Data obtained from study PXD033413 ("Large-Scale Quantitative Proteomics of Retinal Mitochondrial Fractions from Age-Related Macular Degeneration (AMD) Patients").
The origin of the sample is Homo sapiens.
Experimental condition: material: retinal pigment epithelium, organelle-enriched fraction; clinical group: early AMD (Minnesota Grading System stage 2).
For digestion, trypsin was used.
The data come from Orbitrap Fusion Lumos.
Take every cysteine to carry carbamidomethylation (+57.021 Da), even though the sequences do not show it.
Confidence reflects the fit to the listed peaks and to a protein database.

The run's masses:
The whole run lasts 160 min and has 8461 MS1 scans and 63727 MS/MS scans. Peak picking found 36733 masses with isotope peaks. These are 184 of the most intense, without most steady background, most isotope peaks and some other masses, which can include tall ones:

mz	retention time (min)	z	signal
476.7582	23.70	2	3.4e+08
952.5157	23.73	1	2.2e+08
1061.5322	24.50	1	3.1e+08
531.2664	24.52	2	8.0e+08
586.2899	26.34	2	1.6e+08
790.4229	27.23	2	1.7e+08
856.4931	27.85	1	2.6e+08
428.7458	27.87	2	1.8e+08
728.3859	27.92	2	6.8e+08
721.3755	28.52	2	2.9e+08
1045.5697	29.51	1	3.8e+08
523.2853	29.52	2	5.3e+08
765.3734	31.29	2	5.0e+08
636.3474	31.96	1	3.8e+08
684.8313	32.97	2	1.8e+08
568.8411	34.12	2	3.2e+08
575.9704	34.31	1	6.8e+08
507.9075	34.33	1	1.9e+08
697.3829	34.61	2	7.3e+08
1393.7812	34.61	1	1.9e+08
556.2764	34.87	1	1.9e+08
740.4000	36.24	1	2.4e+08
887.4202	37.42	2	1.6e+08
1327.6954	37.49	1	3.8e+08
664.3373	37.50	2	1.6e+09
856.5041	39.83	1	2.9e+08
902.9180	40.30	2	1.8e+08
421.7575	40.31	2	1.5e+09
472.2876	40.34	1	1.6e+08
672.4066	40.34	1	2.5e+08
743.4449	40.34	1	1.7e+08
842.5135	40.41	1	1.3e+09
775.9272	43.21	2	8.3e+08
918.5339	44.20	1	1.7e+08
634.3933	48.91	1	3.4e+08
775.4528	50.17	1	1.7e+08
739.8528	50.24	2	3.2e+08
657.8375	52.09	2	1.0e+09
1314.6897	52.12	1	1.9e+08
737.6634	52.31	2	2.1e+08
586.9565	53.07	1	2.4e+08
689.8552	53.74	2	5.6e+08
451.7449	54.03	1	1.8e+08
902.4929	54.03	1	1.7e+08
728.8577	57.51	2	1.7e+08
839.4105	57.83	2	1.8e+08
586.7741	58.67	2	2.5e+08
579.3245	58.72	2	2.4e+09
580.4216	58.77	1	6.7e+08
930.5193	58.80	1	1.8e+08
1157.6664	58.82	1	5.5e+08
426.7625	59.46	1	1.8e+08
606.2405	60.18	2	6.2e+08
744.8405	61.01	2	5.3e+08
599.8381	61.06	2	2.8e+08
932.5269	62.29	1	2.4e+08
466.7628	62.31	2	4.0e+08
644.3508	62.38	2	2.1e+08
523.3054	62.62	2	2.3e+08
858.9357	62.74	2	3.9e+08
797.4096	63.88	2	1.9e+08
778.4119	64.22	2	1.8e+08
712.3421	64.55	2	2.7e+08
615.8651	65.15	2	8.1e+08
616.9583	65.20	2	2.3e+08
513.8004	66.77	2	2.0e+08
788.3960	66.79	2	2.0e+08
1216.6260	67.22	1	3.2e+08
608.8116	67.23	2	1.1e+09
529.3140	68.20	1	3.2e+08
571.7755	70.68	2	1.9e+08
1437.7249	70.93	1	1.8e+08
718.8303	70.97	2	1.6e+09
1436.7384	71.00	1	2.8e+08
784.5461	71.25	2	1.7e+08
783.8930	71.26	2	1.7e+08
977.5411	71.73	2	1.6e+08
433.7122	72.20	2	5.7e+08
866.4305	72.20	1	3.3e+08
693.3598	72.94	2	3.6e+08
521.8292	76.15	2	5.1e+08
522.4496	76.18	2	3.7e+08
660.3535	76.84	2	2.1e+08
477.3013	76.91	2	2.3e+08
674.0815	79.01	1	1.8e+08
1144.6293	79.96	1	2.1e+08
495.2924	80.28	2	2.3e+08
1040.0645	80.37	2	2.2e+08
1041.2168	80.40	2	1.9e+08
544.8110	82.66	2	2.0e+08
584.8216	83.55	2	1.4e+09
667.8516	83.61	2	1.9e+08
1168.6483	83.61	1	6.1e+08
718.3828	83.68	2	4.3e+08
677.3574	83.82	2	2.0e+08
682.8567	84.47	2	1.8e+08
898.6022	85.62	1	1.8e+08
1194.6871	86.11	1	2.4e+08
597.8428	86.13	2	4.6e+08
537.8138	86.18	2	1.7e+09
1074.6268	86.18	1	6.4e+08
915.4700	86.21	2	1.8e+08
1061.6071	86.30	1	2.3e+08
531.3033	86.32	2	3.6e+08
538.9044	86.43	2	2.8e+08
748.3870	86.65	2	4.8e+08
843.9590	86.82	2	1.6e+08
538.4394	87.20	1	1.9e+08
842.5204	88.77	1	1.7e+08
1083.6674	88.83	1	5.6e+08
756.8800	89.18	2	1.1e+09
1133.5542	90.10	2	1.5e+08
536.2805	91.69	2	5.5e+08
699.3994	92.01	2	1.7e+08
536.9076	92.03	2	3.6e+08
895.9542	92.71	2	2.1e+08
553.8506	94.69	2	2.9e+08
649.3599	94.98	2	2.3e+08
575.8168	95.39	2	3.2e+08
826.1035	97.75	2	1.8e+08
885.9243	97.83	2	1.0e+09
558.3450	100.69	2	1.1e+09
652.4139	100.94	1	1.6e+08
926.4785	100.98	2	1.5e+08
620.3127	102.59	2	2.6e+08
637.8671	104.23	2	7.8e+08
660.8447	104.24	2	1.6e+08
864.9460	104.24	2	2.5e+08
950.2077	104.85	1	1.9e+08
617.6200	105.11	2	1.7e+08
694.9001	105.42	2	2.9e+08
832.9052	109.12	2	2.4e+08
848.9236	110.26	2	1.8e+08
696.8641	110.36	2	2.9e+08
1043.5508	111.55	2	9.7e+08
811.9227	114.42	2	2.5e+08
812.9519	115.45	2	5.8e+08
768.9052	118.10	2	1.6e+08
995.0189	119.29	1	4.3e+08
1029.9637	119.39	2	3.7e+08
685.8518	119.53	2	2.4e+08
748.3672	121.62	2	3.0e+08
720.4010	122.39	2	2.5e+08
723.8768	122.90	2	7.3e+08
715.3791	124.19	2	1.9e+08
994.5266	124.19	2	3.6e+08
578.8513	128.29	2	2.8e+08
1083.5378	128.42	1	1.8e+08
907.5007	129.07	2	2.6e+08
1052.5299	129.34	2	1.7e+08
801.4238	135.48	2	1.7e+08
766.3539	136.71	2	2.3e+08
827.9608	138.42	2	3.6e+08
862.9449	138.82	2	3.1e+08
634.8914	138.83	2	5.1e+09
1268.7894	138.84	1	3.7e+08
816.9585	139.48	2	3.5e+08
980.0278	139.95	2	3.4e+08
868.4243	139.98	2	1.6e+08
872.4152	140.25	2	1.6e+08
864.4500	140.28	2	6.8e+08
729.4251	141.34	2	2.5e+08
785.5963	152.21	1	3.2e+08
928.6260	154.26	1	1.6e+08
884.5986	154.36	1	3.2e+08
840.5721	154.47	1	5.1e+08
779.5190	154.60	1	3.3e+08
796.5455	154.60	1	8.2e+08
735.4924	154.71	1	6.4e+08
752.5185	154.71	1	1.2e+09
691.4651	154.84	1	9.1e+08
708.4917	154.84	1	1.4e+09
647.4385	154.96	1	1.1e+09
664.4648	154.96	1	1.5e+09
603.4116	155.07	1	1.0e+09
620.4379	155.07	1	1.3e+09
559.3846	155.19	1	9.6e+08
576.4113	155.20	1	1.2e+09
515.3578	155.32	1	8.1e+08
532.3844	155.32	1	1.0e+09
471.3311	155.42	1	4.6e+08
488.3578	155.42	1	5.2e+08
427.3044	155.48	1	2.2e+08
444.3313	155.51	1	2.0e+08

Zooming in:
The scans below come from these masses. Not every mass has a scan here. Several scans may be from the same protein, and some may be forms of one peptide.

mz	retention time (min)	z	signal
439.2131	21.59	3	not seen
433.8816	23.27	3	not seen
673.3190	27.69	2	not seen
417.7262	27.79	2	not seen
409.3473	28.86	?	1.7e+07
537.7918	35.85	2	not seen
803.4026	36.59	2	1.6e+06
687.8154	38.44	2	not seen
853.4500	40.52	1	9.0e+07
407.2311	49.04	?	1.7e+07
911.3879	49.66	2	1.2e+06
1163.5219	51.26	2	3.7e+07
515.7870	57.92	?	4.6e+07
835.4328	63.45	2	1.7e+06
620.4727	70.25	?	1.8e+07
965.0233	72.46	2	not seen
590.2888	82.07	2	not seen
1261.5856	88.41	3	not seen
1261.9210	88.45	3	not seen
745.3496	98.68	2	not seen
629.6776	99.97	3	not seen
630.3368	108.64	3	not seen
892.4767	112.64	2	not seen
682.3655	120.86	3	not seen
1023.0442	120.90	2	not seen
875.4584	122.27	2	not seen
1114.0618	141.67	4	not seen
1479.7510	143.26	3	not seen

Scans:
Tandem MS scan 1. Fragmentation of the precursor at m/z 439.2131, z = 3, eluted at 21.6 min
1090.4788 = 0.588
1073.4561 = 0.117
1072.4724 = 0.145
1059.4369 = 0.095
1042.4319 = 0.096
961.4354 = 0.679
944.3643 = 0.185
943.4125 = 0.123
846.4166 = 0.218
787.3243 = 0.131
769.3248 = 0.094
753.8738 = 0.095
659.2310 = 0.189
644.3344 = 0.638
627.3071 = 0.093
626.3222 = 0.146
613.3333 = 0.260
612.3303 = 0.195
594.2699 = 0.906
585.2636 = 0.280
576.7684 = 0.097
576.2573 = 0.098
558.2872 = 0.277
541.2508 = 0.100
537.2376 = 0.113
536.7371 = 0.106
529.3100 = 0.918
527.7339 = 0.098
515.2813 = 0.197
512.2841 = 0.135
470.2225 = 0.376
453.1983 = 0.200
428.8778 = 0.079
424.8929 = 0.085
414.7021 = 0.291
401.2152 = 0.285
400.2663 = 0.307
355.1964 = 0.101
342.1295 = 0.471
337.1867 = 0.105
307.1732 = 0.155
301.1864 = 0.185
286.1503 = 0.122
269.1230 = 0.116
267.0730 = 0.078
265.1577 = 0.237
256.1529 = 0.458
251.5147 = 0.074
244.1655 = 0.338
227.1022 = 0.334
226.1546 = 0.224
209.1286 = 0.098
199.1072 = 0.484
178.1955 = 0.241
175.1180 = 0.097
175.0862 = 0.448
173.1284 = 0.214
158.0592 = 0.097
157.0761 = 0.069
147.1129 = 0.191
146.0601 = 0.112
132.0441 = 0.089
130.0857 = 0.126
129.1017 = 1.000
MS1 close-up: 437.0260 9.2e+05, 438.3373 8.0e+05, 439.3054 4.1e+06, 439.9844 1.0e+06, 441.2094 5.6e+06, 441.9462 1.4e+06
Annotation: 129.1017 (y1-H2O), 130.0857 (y1-NH3), 147.1129 (y1), 209.1286 (b2-NH3), 226.1546 (b2), 227.1022 (b4-NH3^2), 244.1655 (y2), 256.1529 (y4-H2O^2), 265.1577 (y4^2), 286.1503 (int ER), 337.1867 (b3-H2O), 342.1295 (int PED), 355.1964 (b3), 400.2663 (y3), 414.7021 (y6-H2O^2), 453.1983 (b4-NH3), 470.2225 (b4), 512.2841 (y4-NH3), 527.7339 (b8-H2O^2), 529.3100 (y4), 536.7371 (b8^2), 537.2376 (b8^2 isotope), 576.2573 (b9-H2O^2), 585.2636 (b9^2), 594.2699 (y9^2), 626.3222 (y5-H2O), 627.3071 (y5-NH3), 644.3344 (y5), 659.2310 (int PEDW[+15.9949]D), 787.3243 (b6), 846.4166 (y6), 961.4354 (y7), 1072.4724 (b8), 1073.4561 (y8-NH3), 1090.4788 (y8)
Best candidate: KPEDW[+15.9949]DERPK
Conf.: 0.90

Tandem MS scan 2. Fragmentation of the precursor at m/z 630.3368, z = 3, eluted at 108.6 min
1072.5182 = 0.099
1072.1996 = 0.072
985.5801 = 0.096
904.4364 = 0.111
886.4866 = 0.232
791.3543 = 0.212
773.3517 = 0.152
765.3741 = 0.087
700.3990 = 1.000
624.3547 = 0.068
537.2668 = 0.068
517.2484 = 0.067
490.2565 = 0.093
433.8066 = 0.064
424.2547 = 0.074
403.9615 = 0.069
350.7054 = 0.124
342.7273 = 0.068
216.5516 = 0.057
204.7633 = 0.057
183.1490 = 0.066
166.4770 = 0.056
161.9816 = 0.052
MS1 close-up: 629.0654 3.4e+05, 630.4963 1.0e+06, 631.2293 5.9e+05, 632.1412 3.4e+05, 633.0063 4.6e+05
Annotation: 350.7054 (y6^2), 490.2565 (y4), 537.2668 (b10-NH3^2), 700.3990 (y6), 773.3517 (b7-H2O), 791.3543 (b7), 886.4866 (y8), 904.4364 (b8), 985.5801 (y9), 1072.5182 (b10-H2O)
Best candidate: EDKEAFAIVSVPLSEVR
Conf.: 0.75
Close rivals: EDKEAFAIVSVPVSEIR, probability 0.15
The fragments do not clearly separate these candidates.

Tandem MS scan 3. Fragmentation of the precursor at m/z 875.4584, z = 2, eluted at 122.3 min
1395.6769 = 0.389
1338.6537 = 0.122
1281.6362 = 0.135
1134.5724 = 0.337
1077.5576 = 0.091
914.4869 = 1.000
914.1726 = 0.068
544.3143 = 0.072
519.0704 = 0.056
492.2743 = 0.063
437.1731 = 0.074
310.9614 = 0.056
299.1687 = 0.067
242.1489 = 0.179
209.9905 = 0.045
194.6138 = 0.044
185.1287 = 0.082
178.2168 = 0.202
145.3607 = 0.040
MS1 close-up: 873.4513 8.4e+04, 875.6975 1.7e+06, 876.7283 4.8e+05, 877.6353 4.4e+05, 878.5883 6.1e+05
Annotation: 185.1287 (b2), 242.1489 (b3), 299.1687 (int AIN), 544.3143 (y5), 914.4869 (y9), 1077.5576 (y10), 1134.5724 (y11), 1281.6362 (y12), 1338.6537 (y13), 1395.6769 (y14)
Best candidate: ALGIGGFGYPAMAAINAR
Conf.: 0.99

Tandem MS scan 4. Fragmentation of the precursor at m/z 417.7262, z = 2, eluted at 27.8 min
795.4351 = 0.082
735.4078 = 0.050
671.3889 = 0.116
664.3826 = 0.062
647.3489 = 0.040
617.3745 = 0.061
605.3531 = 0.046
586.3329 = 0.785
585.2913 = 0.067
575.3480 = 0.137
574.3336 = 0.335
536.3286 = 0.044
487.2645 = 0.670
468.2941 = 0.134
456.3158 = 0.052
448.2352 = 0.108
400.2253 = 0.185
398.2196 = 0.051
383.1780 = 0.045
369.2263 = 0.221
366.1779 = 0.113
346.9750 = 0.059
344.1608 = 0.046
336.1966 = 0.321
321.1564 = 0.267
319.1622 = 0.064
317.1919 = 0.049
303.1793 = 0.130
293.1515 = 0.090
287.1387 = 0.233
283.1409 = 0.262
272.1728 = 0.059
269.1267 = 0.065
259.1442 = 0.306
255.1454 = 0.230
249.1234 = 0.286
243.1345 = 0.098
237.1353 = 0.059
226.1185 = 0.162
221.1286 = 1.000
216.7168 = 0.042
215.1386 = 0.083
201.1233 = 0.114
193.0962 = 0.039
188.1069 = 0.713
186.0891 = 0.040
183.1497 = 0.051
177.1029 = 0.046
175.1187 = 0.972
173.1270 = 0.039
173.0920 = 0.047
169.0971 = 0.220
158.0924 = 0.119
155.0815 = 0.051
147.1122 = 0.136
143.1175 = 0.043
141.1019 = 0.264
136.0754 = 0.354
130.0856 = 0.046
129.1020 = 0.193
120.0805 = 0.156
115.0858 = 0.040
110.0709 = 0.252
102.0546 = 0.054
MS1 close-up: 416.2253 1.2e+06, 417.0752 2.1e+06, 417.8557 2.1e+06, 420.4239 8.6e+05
Annotation: 120.0805 (Imm-F), 158.0924 (y1-NH3), 175.1187 (y1), 221.1286 (a2), 226.1185 (int GAP), 249.1234 (b2), 255.1454 (y2-NH3), 272.1728 (y2), 400.2253 (y4), 487.2645 (y5), 586.3329 (y6)
Best candidate: TFVSGAPR
Conf.: 0.98

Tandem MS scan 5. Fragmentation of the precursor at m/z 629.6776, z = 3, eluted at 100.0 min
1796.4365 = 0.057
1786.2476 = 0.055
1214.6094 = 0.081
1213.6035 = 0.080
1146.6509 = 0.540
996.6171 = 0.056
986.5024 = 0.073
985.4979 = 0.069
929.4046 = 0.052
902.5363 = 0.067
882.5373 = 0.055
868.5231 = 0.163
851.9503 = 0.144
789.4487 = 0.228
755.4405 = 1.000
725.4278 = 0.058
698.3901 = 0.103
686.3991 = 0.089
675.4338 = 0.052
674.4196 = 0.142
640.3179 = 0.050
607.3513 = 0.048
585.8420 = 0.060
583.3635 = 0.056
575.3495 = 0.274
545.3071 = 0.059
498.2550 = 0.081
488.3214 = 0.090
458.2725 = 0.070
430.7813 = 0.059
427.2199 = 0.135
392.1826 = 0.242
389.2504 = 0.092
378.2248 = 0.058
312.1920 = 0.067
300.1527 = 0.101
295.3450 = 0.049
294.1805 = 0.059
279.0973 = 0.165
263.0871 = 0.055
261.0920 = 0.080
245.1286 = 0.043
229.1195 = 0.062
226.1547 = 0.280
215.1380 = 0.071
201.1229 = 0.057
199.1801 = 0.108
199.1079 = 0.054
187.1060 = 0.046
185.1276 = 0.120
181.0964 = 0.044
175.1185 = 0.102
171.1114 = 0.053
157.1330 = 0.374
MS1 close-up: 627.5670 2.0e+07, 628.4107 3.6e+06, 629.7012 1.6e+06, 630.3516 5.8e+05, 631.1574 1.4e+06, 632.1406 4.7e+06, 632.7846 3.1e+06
Annotation: 157.1330 (a2), 175.1185 (y1), 185.1276 (b2), 300.1527 (b3), 389.2504 (y3), 488.3214 (y4), 575.3495 (y5), 583.3635 (int PKPFI), 674.4196 (y6), 686.3991 (y12^2), 698.3901 (int PKPFID), 789.4487 (y7), 851.9503 (y15^2), 902.5363 (y8), 985.4979 (b9), 986.5024 (b9 isotope), 1146.6509 (y10), 1213.6035 (b11), 1214.6094 (b11 isotope)
Best candidate: ALDSEPKPFIDVSVITR
Conf.: 0.99

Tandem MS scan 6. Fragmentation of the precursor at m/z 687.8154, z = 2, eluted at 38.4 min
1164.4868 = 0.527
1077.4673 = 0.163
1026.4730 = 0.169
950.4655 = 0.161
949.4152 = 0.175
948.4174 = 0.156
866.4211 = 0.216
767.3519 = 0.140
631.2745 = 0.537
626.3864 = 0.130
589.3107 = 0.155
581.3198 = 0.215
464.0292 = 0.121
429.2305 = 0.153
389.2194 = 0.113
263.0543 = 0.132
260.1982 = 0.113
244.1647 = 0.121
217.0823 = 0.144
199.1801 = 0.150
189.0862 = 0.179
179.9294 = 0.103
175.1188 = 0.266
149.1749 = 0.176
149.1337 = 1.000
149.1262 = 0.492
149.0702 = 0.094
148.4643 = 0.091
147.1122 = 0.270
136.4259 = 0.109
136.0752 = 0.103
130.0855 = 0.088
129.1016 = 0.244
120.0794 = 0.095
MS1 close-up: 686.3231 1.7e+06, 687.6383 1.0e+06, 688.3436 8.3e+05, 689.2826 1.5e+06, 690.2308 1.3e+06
Annotation: 129.1016 (y1-H2O), 130.0855 (y1-NH3), 147.1122 (y1), 260.1982 (y2), 589.3107 (y5), 631.2745 (y11^2), 948.4174 (y8), 949.4152 (y8 isotope), 1077.4673 (y9), 1164.4868 (y10)
Best candidate: LPSEDDEAEELK
Conf.: 0.99

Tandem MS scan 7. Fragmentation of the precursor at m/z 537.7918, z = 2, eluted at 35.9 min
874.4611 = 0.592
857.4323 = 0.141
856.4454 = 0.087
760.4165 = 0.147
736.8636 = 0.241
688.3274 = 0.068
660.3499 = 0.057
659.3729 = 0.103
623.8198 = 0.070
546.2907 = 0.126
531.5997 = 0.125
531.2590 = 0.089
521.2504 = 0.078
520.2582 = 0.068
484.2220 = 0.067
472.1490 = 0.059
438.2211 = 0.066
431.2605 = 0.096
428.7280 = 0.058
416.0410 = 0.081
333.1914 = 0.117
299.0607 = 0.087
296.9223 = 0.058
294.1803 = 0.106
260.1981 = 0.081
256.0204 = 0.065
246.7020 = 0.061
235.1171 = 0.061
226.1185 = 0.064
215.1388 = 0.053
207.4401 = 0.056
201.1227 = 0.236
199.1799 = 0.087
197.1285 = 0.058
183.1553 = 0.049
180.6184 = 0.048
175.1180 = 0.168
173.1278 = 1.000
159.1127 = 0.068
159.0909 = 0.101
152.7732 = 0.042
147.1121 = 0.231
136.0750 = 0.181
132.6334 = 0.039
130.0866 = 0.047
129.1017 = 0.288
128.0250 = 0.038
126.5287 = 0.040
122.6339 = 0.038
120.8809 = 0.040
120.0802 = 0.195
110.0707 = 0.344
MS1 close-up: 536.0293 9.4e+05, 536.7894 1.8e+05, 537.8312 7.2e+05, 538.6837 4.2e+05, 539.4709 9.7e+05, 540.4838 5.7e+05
Annotation: 129.1017 (y1-H2O), 130.0866 (y1-NH3), 147.1121 (y1), 173.1278 (a2), 197.1285 (int TI-H2O), 201.1227 (b2), 215.1388 (int TI), 428.7280 (y8-H2O^2), 431.2605 (y4), 546.2907 (y5), 659.3729 (y6), 760.4165 (y7), 856.4454 (y8-H2O), 857.4323 (y8-NH3), 874.4611 (y8)
Best candidate: TVNTIDLGNK
Conf.: 0.99

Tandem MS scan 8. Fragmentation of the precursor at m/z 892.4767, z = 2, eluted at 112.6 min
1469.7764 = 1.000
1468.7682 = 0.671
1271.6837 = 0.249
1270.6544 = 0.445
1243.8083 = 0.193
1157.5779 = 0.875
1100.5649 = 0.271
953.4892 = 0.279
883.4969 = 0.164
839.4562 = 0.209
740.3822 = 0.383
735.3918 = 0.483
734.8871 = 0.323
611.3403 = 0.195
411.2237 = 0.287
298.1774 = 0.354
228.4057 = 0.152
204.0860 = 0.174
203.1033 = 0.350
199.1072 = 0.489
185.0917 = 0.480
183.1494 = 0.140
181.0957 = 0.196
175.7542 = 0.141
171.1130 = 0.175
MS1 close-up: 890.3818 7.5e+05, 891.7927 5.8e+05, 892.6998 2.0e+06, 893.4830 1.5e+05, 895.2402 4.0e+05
Annotation: 171.1130 (int IG), 181.0957 (int PT-H2O), 185.0917 (b2-H2O), 199.1072 (int PT), 203.1033 (b2), 298.1774 (b3-H2O), 411.2237 (y3), 611.3403 (y5), 734.8871 (y13^2), 735.3918 (y13^2 isotope), 740.3822 (y6), 839.4562 (y7), 953.4892 (y8), 1100.5649 (y9), 1157.5779 (y10), 1270.6544 (y11), 1468.7682 (y13), 1469.7764 (y13 isotope)
Best candidate: TTIPTIGFNVETVTYK
Conf.: 0.99

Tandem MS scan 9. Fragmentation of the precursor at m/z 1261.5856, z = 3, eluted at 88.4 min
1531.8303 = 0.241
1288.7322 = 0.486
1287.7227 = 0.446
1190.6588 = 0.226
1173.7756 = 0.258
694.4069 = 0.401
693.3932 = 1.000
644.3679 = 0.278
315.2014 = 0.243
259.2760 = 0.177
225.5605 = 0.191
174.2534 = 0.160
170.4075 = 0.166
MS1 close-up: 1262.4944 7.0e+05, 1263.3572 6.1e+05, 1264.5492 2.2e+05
Annotation: 315.2014 (y3), 644.3679 (y13^2), 693.3932 (y7), 1190.6588 (y12), 1287.7227 (y13), 1288.7322 (y13 isotope)
Best candidate: QHPEVQVEDTDADSCPLMAEENPPSTVLPPPSPAK
Conf.: 0.60

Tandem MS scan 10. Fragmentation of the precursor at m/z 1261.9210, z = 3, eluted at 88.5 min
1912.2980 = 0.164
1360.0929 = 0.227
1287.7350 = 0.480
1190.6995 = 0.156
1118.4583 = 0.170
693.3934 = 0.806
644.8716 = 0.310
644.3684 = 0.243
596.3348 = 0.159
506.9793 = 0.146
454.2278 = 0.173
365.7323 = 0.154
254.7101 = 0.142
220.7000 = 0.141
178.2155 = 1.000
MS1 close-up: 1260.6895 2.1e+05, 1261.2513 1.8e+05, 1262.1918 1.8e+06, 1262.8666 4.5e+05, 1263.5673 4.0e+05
Annotation: 454.2278 (int PEVQ), 596.3348 (y6), 644.3684 (y13^2), 644.8716 (y13^2 isotope), 693.3934 (y7), 1118.4583 (b20-NH3^2), 1190.6995 (y12), 1287.7350 (y13)
Best candidate: QHPEVQVEDTDADSCPLMAEENPPSTVLPPPSPAK as its M+1 isotope
Conf.: 0.60

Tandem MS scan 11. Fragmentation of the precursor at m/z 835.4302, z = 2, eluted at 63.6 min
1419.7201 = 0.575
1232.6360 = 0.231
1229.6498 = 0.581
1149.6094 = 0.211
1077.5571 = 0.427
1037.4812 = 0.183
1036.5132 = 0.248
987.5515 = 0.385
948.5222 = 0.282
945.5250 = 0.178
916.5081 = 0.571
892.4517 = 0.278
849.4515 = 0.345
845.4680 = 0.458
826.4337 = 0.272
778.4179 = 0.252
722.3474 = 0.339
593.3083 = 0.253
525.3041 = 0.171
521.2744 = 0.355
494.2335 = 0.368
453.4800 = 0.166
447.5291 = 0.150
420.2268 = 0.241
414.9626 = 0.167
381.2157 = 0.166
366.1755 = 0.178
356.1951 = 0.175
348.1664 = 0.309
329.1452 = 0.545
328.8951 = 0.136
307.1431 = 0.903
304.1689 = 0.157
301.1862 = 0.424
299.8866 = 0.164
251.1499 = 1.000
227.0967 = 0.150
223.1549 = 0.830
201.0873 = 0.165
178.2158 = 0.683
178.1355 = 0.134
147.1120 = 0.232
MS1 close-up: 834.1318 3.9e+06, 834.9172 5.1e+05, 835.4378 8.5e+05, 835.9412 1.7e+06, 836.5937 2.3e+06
Annotation: 147.1120 (y1), 223.1549 (a2), 251.1499 (b2), 307.1431 (y2), 348.1664 (b3-H2O), 366.1755 (b3), 420.2268 (y3), 494.2335 (b4), 521.2744 (y4), 593.3083 (b5), 722.3474 (b6), 778.4179 (y7), 826.4337 (p-H2O^2), 849.4515 (y8), 892.4517 (b8), 948.5222 (y9), 1036.5132 (b10), 1077.5571 (y10), 1149.6094 (b11), 1232.6360 (b12-H2O), 1419.7201 (y13)
Best candidate: HLDQVEVASGLTLCK
Conf.: 0.99

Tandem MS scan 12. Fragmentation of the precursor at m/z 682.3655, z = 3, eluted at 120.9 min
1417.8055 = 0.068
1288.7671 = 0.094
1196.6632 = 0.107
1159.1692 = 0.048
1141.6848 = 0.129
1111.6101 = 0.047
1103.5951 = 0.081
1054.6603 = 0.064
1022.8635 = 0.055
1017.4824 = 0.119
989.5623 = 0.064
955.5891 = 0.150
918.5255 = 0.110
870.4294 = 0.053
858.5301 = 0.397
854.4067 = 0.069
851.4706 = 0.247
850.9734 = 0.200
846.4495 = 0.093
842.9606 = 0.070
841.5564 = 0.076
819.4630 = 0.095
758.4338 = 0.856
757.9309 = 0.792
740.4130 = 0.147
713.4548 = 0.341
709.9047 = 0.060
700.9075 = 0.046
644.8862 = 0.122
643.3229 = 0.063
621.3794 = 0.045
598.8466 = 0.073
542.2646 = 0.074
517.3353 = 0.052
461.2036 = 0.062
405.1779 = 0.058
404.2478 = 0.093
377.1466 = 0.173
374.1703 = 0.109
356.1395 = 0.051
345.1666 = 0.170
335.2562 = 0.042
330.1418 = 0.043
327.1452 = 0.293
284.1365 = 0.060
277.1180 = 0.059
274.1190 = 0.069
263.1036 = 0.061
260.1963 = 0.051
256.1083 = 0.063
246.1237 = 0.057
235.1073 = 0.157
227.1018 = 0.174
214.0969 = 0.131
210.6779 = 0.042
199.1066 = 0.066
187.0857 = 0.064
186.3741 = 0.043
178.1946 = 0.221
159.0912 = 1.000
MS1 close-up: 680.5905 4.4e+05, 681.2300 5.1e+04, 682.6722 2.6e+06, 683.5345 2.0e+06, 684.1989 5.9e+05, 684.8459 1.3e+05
Annotation: 159.0912 (Imm-W), 199.1066 (int PE-CO), 227.1018 (int PE), 235.1073 (int FS), 246.1237 (int SW-CO), 256.1083 (int SW-H2O), 260.1963 (y2), 274.1190 (int SW), 277.1180 (int EF), 284.1365 (int WP), 327.1452 (b3-H2O), 374.1703 (int PEF), 404.2478 (y4), 461.2036 (int PEFS), 517.3353 (y5), 644.8862 (y12^2), 713.4548 (y7), 757.9309 (y14^2), 758.4338 (y14^2 isotope), 841.5564 (y8), 850.9734 (y15^2), 851.4706 (y15^2 isotope), 955.5891 (y9), 1054.6603 (y10), 1141.6848 (y11), 1288.7671 (y12), 1417.8055 (y13)
Best candidate: ASWWPEFSVNKPVIGSLK
Conf.: 0.99

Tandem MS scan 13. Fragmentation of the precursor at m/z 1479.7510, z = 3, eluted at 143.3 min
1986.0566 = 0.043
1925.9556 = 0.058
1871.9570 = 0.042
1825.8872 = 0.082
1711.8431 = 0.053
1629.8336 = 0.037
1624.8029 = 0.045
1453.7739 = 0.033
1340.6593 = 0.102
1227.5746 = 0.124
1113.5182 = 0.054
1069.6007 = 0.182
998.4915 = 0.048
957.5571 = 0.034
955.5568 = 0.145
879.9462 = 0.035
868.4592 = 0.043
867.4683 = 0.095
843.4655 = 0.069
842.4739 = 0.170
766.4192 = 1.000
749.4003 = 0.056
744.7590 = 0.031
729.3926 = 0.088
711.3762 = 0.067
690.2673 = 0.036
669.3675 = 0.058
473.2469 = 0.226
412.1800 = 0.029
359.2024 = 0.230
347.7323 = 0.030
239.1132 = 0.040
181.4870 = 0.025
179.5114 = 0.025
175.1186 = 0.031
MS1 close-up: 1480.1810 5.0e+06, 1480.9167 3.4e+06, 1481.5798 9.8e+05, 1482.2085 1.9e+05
Annotation: 175.1186 (y1), 239.1132 (b2), 359.2024 (y3), 473.2469 (y4), 669.3675 (y6), 690.2673 (int PDNSFE), 711.3762 (b6-H2O), 729.3926 (b6), 749.4003 (y7-NH3), 766.4192 (y7), 842.4739 (b7), 867.4683 (y8), 879.9462 (b15^2), 955.5568 (b8), 1069.6007 (b9), 1227.5746 (y11), 1340.6593 (y12), 1624.8029 (y15), 1629.8336 (b14), 1711.8431 (y16), 1825.8872 (y17), 1871.9570 (b16)
Best candidate: THLYTLILNPDNSFEILVDQSVVNSGNLLNDMTPPVNPSR
Conf.: 0.99

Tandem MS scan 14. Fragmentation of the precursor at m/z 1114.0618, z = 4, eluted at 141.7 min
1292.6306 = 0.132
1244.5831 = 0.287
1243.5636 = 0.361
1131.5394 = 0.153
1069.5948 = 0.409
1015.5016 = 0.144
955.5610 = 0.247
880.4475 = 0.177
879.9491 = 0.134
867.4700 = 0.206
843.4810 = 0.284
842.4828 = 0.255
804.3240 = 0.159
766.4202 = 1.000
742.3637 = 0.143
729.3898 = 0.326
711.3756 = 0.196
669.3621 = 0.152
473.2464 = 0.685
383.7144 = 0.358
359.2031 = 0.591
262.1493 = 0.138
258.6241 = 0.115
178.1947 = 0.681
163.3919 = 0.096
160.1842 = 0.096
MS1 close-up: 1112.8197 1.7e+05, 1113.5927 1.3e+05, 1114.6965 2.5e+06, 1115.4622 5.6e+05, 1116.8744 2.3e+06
Compared with scan 13, this peptide measures about 15.99 Da heavier. The peaks in common include scan 13's b8, b9, b15^2, y3, y4, y6, y7 and y8. Shifted by that mass: scan 13's y11 to 1243.5636.
Annotation: 262.1493 (y2), 359.2031 (y3), 383.7144 (y7^2), 473.2464 (y4), 669.3621 (y6), 711.3756 (b6-H2O), 729.3898 (b6), 766.4202 (y7), 842.4828 (b7), 867.4700 (y8), 879.9491 (b15^2), 880.4475 (b15^2 isotope), 955.5610 (b8), 1069.5948 (b9), 1243.5636 (y11)
Best candidate: THLYTLILNPDNSFEILVDQSVVNSGNLLNDM[+15.9949]TPPVNPSR
Conf.: 0.90

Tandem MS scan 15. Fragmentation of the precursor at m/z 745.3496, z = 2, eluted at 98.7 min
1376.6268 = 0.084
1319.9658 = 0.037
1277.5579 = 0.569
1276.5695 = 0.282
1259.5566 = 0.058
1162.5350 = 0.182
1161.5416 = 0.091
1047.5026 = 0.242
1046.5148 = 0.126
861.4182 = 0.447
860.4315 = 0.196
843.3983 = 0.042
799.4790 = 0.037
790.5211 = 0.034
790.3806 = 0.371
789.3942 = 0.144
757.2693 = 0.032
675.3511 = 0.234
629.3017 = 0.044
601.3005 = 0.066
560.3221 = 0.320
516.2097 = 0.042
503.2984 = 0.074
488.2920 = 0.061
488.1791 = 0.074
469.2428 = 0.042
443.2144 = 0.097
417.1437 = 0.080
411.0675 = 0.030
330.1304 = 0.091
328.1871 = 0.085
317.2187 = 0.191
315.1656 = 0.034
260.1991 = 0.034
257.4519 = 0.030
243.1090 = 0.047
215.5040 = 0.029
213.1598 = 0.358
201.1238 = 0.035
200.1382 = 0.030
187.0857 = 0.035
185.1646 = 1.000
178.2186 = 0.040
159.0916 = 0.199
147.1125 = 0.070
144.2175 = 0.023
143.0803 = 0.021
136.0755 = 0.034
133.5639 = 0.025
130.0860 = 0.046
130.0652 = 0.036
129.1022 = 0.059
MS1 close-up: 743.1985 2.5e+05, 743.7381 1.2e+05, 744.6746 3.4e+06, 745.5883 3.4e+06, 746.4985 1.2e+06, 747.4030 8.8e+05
Annotation: 129.1022 (y1-H2O), 130.0860 (y1-NH3), 147.1125 (y1), 159.0916 (Imm-W), 185.1646 (a2), 213.1598 (b2), 260.1991 (y2), 317.2187 (y3), 328.1871 (b3), 330.1304 (int VDD), 417.1437 (int DDW), 443.2144 (b4), 488.1791 (int DDWA), 503.2984 (y4), 516.2097 (int VDDW), 560.3221 (y5), 601.3005 (a5), 629.3017 (b5), 675.3511 (y6), 790.3806 (y7), 843.3983 (y8-H2O), 861.4182 (y8), 1047.5026 (y9), 1162.5350 (y10), 1259.5566 (y11-H2O), 1277.5579 (y11), 1376.6268 (y12)
Best candidate: IVDDWAN[+0.9840]DGWGLK
Conf.: 0.98

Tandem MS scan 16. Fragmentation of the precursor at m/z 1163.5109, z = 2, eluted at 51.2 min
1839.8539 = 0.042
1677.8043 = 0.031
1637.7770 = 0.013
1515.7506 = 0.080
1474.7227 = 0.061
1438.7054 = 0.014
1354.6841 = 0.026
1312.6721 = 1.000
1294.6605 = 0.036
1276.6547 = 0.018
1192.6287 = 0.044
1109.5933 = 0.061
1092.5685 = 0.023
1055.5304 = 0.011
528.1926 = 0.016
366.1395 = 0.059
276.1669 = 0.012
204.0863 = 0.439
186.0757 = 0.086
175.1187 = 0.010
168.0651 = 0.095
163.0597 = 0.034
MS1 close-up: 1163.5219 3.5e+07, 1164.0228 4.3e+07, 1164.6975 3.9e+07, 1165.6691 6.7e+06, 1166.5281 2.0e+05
Annotation: 168.0651 (oxonium HexNAc-2H2O), 175.1187 (y1), 186.0757 (oxonium HexNAc-H2O), 204.0863 (oxonium HexNAc), 276.1669 (y2), 366.1395 (oxonium HexHexNAc), 528.1926 (oxonium Hex2HexNAc), 1109.5933 (Y0), 1312.6721 (Y1), 1515.7506 (Y2), 1677.8043 (Y3), 1839.8539 (Y4)
Best candidate: GSLSYLN[+1216.4229]VTR
Conf.: 0.90

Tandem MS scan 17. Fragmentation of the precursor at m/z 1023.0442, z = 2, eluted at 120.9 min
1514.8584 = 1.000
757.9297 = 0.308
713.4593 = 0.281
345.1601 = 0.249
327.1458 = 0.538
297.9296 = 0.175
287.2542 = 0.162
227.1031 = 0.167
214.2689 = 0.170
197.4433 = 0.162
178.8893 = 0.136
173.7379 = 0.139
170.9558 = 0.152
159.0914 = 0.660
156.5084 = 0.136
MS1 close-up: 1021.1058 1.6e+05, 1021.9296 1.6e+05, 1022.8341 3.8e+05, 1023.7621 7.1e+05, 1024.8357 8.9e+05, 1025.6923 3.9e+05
Annotation: 159.0914 (Imm-W), 227.1031 (int PE), 327.1458 (b3-H2O), 345.1601 (b3), 713.4593 (y7), 757.9297 (y14^2), 1514.8584 (y14)
Best candidate: ASWWPEFSVNKPVIGSLK
Conf.: 0.60

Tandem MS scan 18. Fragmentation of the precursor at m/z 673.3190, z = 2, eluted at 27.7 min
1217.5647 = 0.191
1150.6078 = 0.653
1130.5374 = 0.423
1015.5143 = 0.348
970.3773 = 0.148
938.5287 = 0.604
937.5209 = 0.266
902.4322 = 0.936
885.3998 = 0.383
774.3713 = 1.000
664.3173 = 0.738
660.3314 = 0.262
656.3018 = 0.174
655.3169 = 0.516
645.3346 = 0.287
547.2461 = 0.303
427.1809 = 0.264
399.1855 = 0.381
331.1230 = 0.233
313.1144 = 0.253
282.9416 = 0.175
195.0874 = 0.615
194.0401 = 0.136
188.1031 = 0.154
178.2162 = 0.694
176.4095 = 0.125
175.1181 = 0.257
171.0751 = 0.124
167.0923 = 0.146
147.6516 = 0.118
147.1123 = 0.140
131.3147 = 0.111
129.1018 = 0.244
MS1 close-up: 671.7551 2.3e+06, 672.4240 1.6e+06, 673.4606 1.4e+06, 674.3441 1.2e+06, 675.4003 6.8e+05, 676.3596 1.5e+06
Annotation: 175.1181 (y1), 188.1031 (a2), 313.1144 (b3-H2O), 331.1230 (b3), 427.1809 (b4-NH3), 547.2461 (y4), 660.3314 (y5), 664.3173 (p-H2O^2), 774.3713 (y6), 885.3998 (y7-NH3), 902.4322 (y7), 1015.5143 (y8), 1130.5374 (y9), 1217.5647 (y10)
Best candidate: QSDIQNLNEER
Conf.: 0.99

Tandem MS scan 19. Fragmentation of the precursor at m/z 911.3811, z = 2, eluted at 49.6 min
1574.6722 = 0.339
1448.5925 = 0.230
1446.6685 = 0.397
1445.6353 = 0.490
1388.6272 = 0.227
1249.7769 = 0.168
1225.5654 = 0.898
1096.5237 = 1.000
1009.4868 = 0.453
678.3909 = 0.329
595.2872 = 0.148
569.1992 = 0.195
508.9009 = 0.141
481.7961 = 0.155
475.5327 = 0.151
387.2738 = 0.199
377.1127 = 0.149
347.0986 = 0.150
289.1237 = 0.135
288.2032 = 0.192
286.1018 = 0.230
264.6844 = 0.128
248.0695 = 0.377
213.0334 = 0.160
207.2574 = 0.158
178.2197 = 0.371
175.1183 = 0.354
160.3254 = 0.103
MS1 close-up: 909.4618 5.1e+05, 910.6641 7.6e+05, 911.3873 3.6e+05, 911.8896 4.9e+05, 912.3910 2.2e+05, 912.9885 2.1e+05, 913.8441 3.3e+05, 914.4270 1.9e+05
Annotation: 175.1183 (y1), 248.0695 (b2), 288.2032 (y2), 347.0986 (int CEG), 377.1127 (b3), 387.2738 (y3), 678.3909 (y5), 1009.4868 (y8), 1096.5237 (y9), 1225.5654 (y10), 1388.6272 (y11), 1445.6353 (y12), 1574.6722 (y13)
Best candidate: SCEGYESSEDQYVLR
Conf.: 0.99

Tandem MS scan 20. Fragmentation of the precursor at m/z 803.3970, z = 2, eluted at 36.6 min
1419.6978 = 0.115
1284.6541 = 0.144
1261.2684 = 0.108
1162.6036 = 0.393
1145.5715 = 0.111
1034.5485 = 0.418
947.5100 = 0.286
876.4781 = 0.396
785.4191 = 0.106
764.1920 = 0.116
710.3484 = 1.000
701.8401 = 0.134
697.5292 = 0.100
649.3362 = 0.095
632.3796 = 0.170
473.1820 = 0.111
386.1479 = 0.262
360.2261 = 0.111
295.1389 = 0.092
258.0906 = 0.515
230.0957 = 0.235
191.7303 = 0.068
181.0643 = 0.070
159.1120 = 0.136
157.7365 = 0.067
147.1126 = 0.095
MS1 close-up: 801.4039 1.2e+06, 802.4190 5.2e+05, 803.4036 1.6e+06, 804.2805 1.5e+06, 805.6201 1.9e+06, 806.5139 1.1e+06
Annotation: 147.1126 (y1), 159.1120 (a2), 230.0957 (int PC-CO), 258.0906 (int PC), 360.2261 (y4), 386.1479 (int PCQ), 473.1820 (int PCQS), 701.8401 (y15-NH3^2), 710.3484 (y15^2), 876.4781 (y10), 947.5100 (y11), 1034.5485 (y12), 1145.5715 (y13-NH3), 1162.6036 (y13), 1419.6978 (y15)
Best candidate: SVPCQSASSASALGGVK
Conf.: 0.90

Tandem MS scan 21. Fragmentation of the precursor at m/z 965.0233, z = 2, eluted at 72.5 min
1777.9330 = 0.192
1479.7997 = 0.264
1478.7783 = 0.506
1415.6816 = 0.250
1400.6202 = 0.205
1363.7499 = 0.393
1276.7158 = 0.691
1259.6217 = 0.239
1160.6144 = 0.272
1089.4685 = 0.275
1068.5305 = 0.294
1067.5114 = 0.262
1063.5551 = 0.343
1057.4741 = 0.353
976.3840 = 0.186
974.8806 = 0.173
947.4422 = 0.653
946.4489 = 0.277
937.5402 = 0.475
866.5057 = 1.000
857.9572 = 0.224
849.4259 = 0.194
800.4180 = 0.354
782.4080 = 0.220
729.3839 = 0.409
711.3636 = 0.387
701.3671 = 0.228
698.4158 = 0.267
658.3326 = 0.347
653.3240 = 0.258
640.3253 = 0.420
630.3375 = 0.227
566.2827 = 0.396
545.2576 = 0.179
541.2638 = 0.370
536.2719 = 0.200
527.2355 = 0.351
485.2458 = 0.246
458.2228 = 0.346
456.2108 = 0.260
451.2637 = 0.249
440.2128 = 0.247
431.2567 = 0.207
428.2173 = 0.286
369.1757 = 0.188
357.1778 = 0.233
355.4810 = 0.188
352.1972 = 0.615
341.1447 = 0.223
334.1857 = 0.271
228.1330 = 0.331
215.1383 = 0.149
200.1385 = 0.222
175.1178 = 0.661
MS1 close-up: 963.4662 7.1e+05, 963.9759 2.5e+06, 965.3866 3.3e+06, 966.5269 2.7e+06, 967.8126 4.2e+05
Annotation: 215.1383 (b2), 334.1857 (b3-H2O), 352.1972 (b3), 369.1757 (int EAPA), 431.2567 (y4), 451.2637 (b4), 566.2827 (b5), 653.3240 (b6), 698.4158 (y7), 857.9572 (y17^2), 866.5057 (y9), 937.5402 (y10), 1276.7158 (y13), 1363.7499 (y14), 1478.7783 (y15)
Best candidate: LTHVDSPLEAPAGPLGQVK
Conf.: 0.99

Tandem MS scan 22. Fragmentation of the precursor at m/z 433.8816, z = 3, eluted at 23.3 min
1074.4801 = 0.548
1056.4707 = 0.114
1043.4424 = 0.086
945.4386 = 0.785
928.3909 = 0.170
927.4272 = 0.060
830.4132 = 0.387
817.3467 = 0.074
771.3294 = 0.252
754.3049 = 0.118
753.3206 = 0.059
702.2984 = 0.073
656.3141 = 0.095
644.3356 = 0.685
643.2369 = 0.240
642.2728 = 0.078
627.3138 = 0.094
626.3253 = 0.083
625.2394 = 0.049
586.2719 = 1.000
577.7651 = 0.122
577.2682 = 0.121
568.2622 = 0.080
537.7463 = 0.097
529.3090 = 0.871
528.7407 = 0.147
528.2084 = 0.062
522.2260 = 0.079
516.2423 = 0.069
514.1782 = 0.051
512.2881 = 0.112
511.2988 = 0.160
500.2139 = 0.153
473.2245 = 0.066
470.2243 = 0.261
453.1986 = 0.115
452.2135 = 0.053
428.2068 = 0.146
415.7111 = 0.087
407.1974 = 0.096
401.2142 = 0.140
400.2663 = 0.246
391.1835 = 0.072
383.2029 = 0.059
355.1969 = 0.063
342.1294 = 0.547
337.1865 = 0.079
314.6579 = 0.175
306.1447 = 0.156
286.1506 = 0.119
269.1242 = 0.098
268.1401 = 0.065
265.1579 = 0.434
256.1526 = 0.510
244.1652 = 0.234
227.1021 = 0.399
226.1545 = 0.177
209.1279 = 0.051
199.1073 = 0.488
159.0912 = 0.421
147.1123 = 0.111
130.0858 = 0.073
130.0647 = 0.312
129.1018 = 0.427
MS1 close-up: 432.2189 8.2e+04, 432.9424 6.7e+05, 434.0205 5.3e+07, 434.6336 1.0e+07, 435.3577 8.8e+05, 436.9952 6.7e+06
Against scan 1, this peptide measures about 15.99 Da lighter. The peaks in common include scan 1's b3, b4, y1, y2, y3, y4, y4^2 and y5. Shifted by that mass, divided by the ion's charge: scan 1's b6 to 771.3294, b8 to 1056.4707, b8^2 to 528.7407, b9^2 to 577.2682, y6 to 830.4132.
Annotation: 129.1018 (y1-H2O), 130.0858 (y1-NH3), 147.1123 (y1), 159.0912 (Imm-W), 209.1279 (b2-NH3), 226.1545 (b2), 227.1021 (b4-NH3^2), 244.1652 (y2), 256.1526 (y4-H2O^2), 265.1579 (y4^2), 268.1401 (int ER-H2O), 286.1506 (int ER), 337.1865 (b3-H2O), 342.1294 (int PED), 355.1969 (b3), 383.2029 (int ERP), 391.1835 (y9^3), 400.2663 (y3), 407.1974 (y6-NH3^2), 415.7111 (y6^2), 428.2068 (p-NH3^3), 452.2135 (b4-H2O), 453.1986 (b4-NH3), 470.2243 (b4), 473.2245 (y7^2), 511.2988 (y4-H2O), 528.2084 (int PEDW), 528.7407 (b8^2), 529.3090 (y4), 537.7463 (y8^2), 568.2622 (b9-H2O^2), 577.2682 (b9^2), 577.7651 (b9^2 isotope), 586.2719 (y9^2), 626.3253 (y5-H2O), 627.3138 (y5-NH3), 643.2369 (int PEDWD), 644.3356 (y5), 753.3206 (b6-H2O), 754.3049 (b6-NH3), 771.3294 (b6), 830.4132 (y6), 927.4272 (y7-H2O), 945.4386 (y7), 1056.4707 (b8), 1074.4801 (y8)
Best candidate: KPEDWDERPK
Conf.: 0.99

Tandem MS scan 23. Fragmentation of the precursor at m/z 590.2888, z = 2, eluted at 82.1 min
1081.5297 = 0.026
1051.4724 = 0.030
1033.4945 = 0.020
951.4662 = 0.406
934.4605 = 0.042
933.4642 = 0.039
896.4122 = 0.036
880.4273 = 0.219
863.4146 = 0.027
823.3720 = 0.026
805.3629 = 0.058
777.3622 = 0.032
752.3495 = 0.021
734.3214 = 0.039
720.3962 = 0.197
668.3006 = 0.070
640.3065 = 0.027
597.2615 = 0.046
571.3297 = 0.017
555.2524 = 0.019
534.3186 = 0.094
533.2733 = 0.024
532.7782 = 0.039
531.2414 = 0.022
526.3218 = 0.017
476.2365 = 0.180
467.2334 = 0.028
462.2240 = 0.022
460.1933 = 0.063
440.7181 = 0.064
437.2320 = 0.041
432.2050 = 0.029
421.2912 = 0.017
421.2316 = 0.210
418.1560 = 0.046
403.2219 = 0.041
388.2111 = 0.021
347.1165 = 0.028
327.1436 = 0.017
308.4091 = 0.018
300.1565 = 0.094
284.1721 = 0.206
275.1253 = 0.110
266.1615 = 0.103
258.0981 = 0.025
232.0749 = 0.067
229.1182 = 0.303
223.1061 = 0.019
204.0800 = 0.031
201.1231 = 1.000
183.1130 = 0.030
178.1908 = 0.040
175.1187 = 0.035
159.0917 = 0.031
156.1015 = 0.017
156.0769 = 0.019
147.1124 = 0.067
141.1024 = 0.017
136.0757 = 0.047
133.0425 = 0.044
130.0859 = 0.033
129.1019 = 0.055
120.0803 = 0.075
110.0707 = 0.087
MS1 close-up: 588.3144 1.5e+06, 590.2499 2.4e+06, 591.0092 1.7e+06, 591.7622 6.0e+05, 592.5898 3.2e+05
Annotation: 110.0707 (Imm-H), 129.1019 (y1-H2O), 130.0859 (y1-NH3), 133.0425 (Imm-C(cam)), 147.1124 (y1), 159.0917 (Imm-W), 201.1231 (a2), 204.0800 (int AC-CO), 229.1182 (b2), 232.0749 (int AC), 266.1615 (y2-H2O), 275.1253 (int HH), 284.1721 (y2), 300.1565 (b3), 347.1165 (int CW), 388.2111 (int IHH), 403.2219 (y3-H2O), 418.1560 (int ACW), 421.2316 (y3), 432.2050 (y6-NH3^2), 437.2320 (int WIH), 440.7181 (y6^2), 476.2365 (y7^2), 531.2414 (int IACW), 532.7782 (y8^2), 534.3186 (y4), 597.2615 (int CWIH), 720.3962 (y5), 880.4273 (y6), 896.4122 (b7), 951.4662 (y7)
Best candidate: DIACWIHHK
Conf.: 0.99

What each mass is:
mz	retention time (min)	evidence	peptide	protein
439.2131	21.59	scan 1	KPEDW[+15.9949]DERPK	CANX
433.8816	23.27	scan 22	KPEDWDERPK	CANX
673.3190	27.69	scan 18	QSDIQNLNEER	MIOS
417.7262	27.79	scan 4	TFVSGAPR	ITGA6
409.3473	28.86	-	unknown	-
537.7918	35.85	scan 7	TVNTIDLGNK	ITPR2
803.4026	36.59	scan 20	SVPCQSASSASALGGVK	CTSD
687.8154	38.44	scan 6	LPSEDDEAEELK	CNGB1
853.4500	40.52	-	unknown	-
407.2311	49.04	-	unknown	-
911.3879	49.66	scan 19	SCEGYESSEDQYVLR	SARAF
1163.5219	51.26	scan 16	GSLSYLN[+1216.4229]VTR	CTSD
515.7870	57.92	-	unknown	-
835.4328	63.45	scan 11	HLDQVEVASGLTLCK	CTSD
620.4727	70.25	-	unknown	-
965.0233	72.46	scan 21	LTHVDSPLEAPAGPLGQVK	ESYT1
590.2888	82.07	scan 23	DIACWIHHK	CTSD
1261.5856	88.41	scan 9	QHPEVQVEDTDADSCPLMAEENPPSTVLPPPSPAK (uncertain)	CNGB1, if the peptide is right
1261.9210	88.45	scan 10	QHPEVQVEDTDADSCPLMAEENPPSTVLPPPSPAK as its M+1 isotope (uncertain)	CNGB1, if the peptide is right
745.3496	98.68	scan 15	IVDDWAN[+0.9840]DGWGLK	CANX
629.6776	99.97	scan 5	ALDSEPKPFIDVSVITR	VPS13C
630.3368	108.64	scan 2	EDKEAFAIVSVPLSEVR (uncertain)	ITPR2, if the peptide is right
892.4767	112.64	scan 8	TTIPTIGFNVETVTYK	ARL1
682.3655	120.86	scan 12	ASWWPEFSVNKPVIGSLK	ACOX3
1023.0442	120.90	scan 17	ASWWPEFSVNKPVIGSLK (uncertain)	ACOX3, if the peptide is right
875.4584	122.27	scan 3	ALGIGGFGYPAMAAINAR	PDIA6
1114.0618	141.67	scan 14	THLYTLILNPDNSFEILVDQSVVNSGNLLNDM[+15.9949]TPPVNPSR	CANX
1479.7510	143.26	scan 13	THLYTLILNPDNSFEILVDQSVVNSGNLLNDMTPPVNPSR	CANX

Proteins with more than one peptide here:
- Scans 1, 13, 14, 15 and 22: 3 peptides of Calnexin (CANX, P27824). These scans cover residues 235-274, 283-292 and 446-458 of its 592 residues.
- Scans 11, 16, 20 and 23: 4 peptides of Cathepsin D (CTSD, P07339). These scans cover residues 114-122, 157-173, 257-266 and 273-287 of its 412 residues.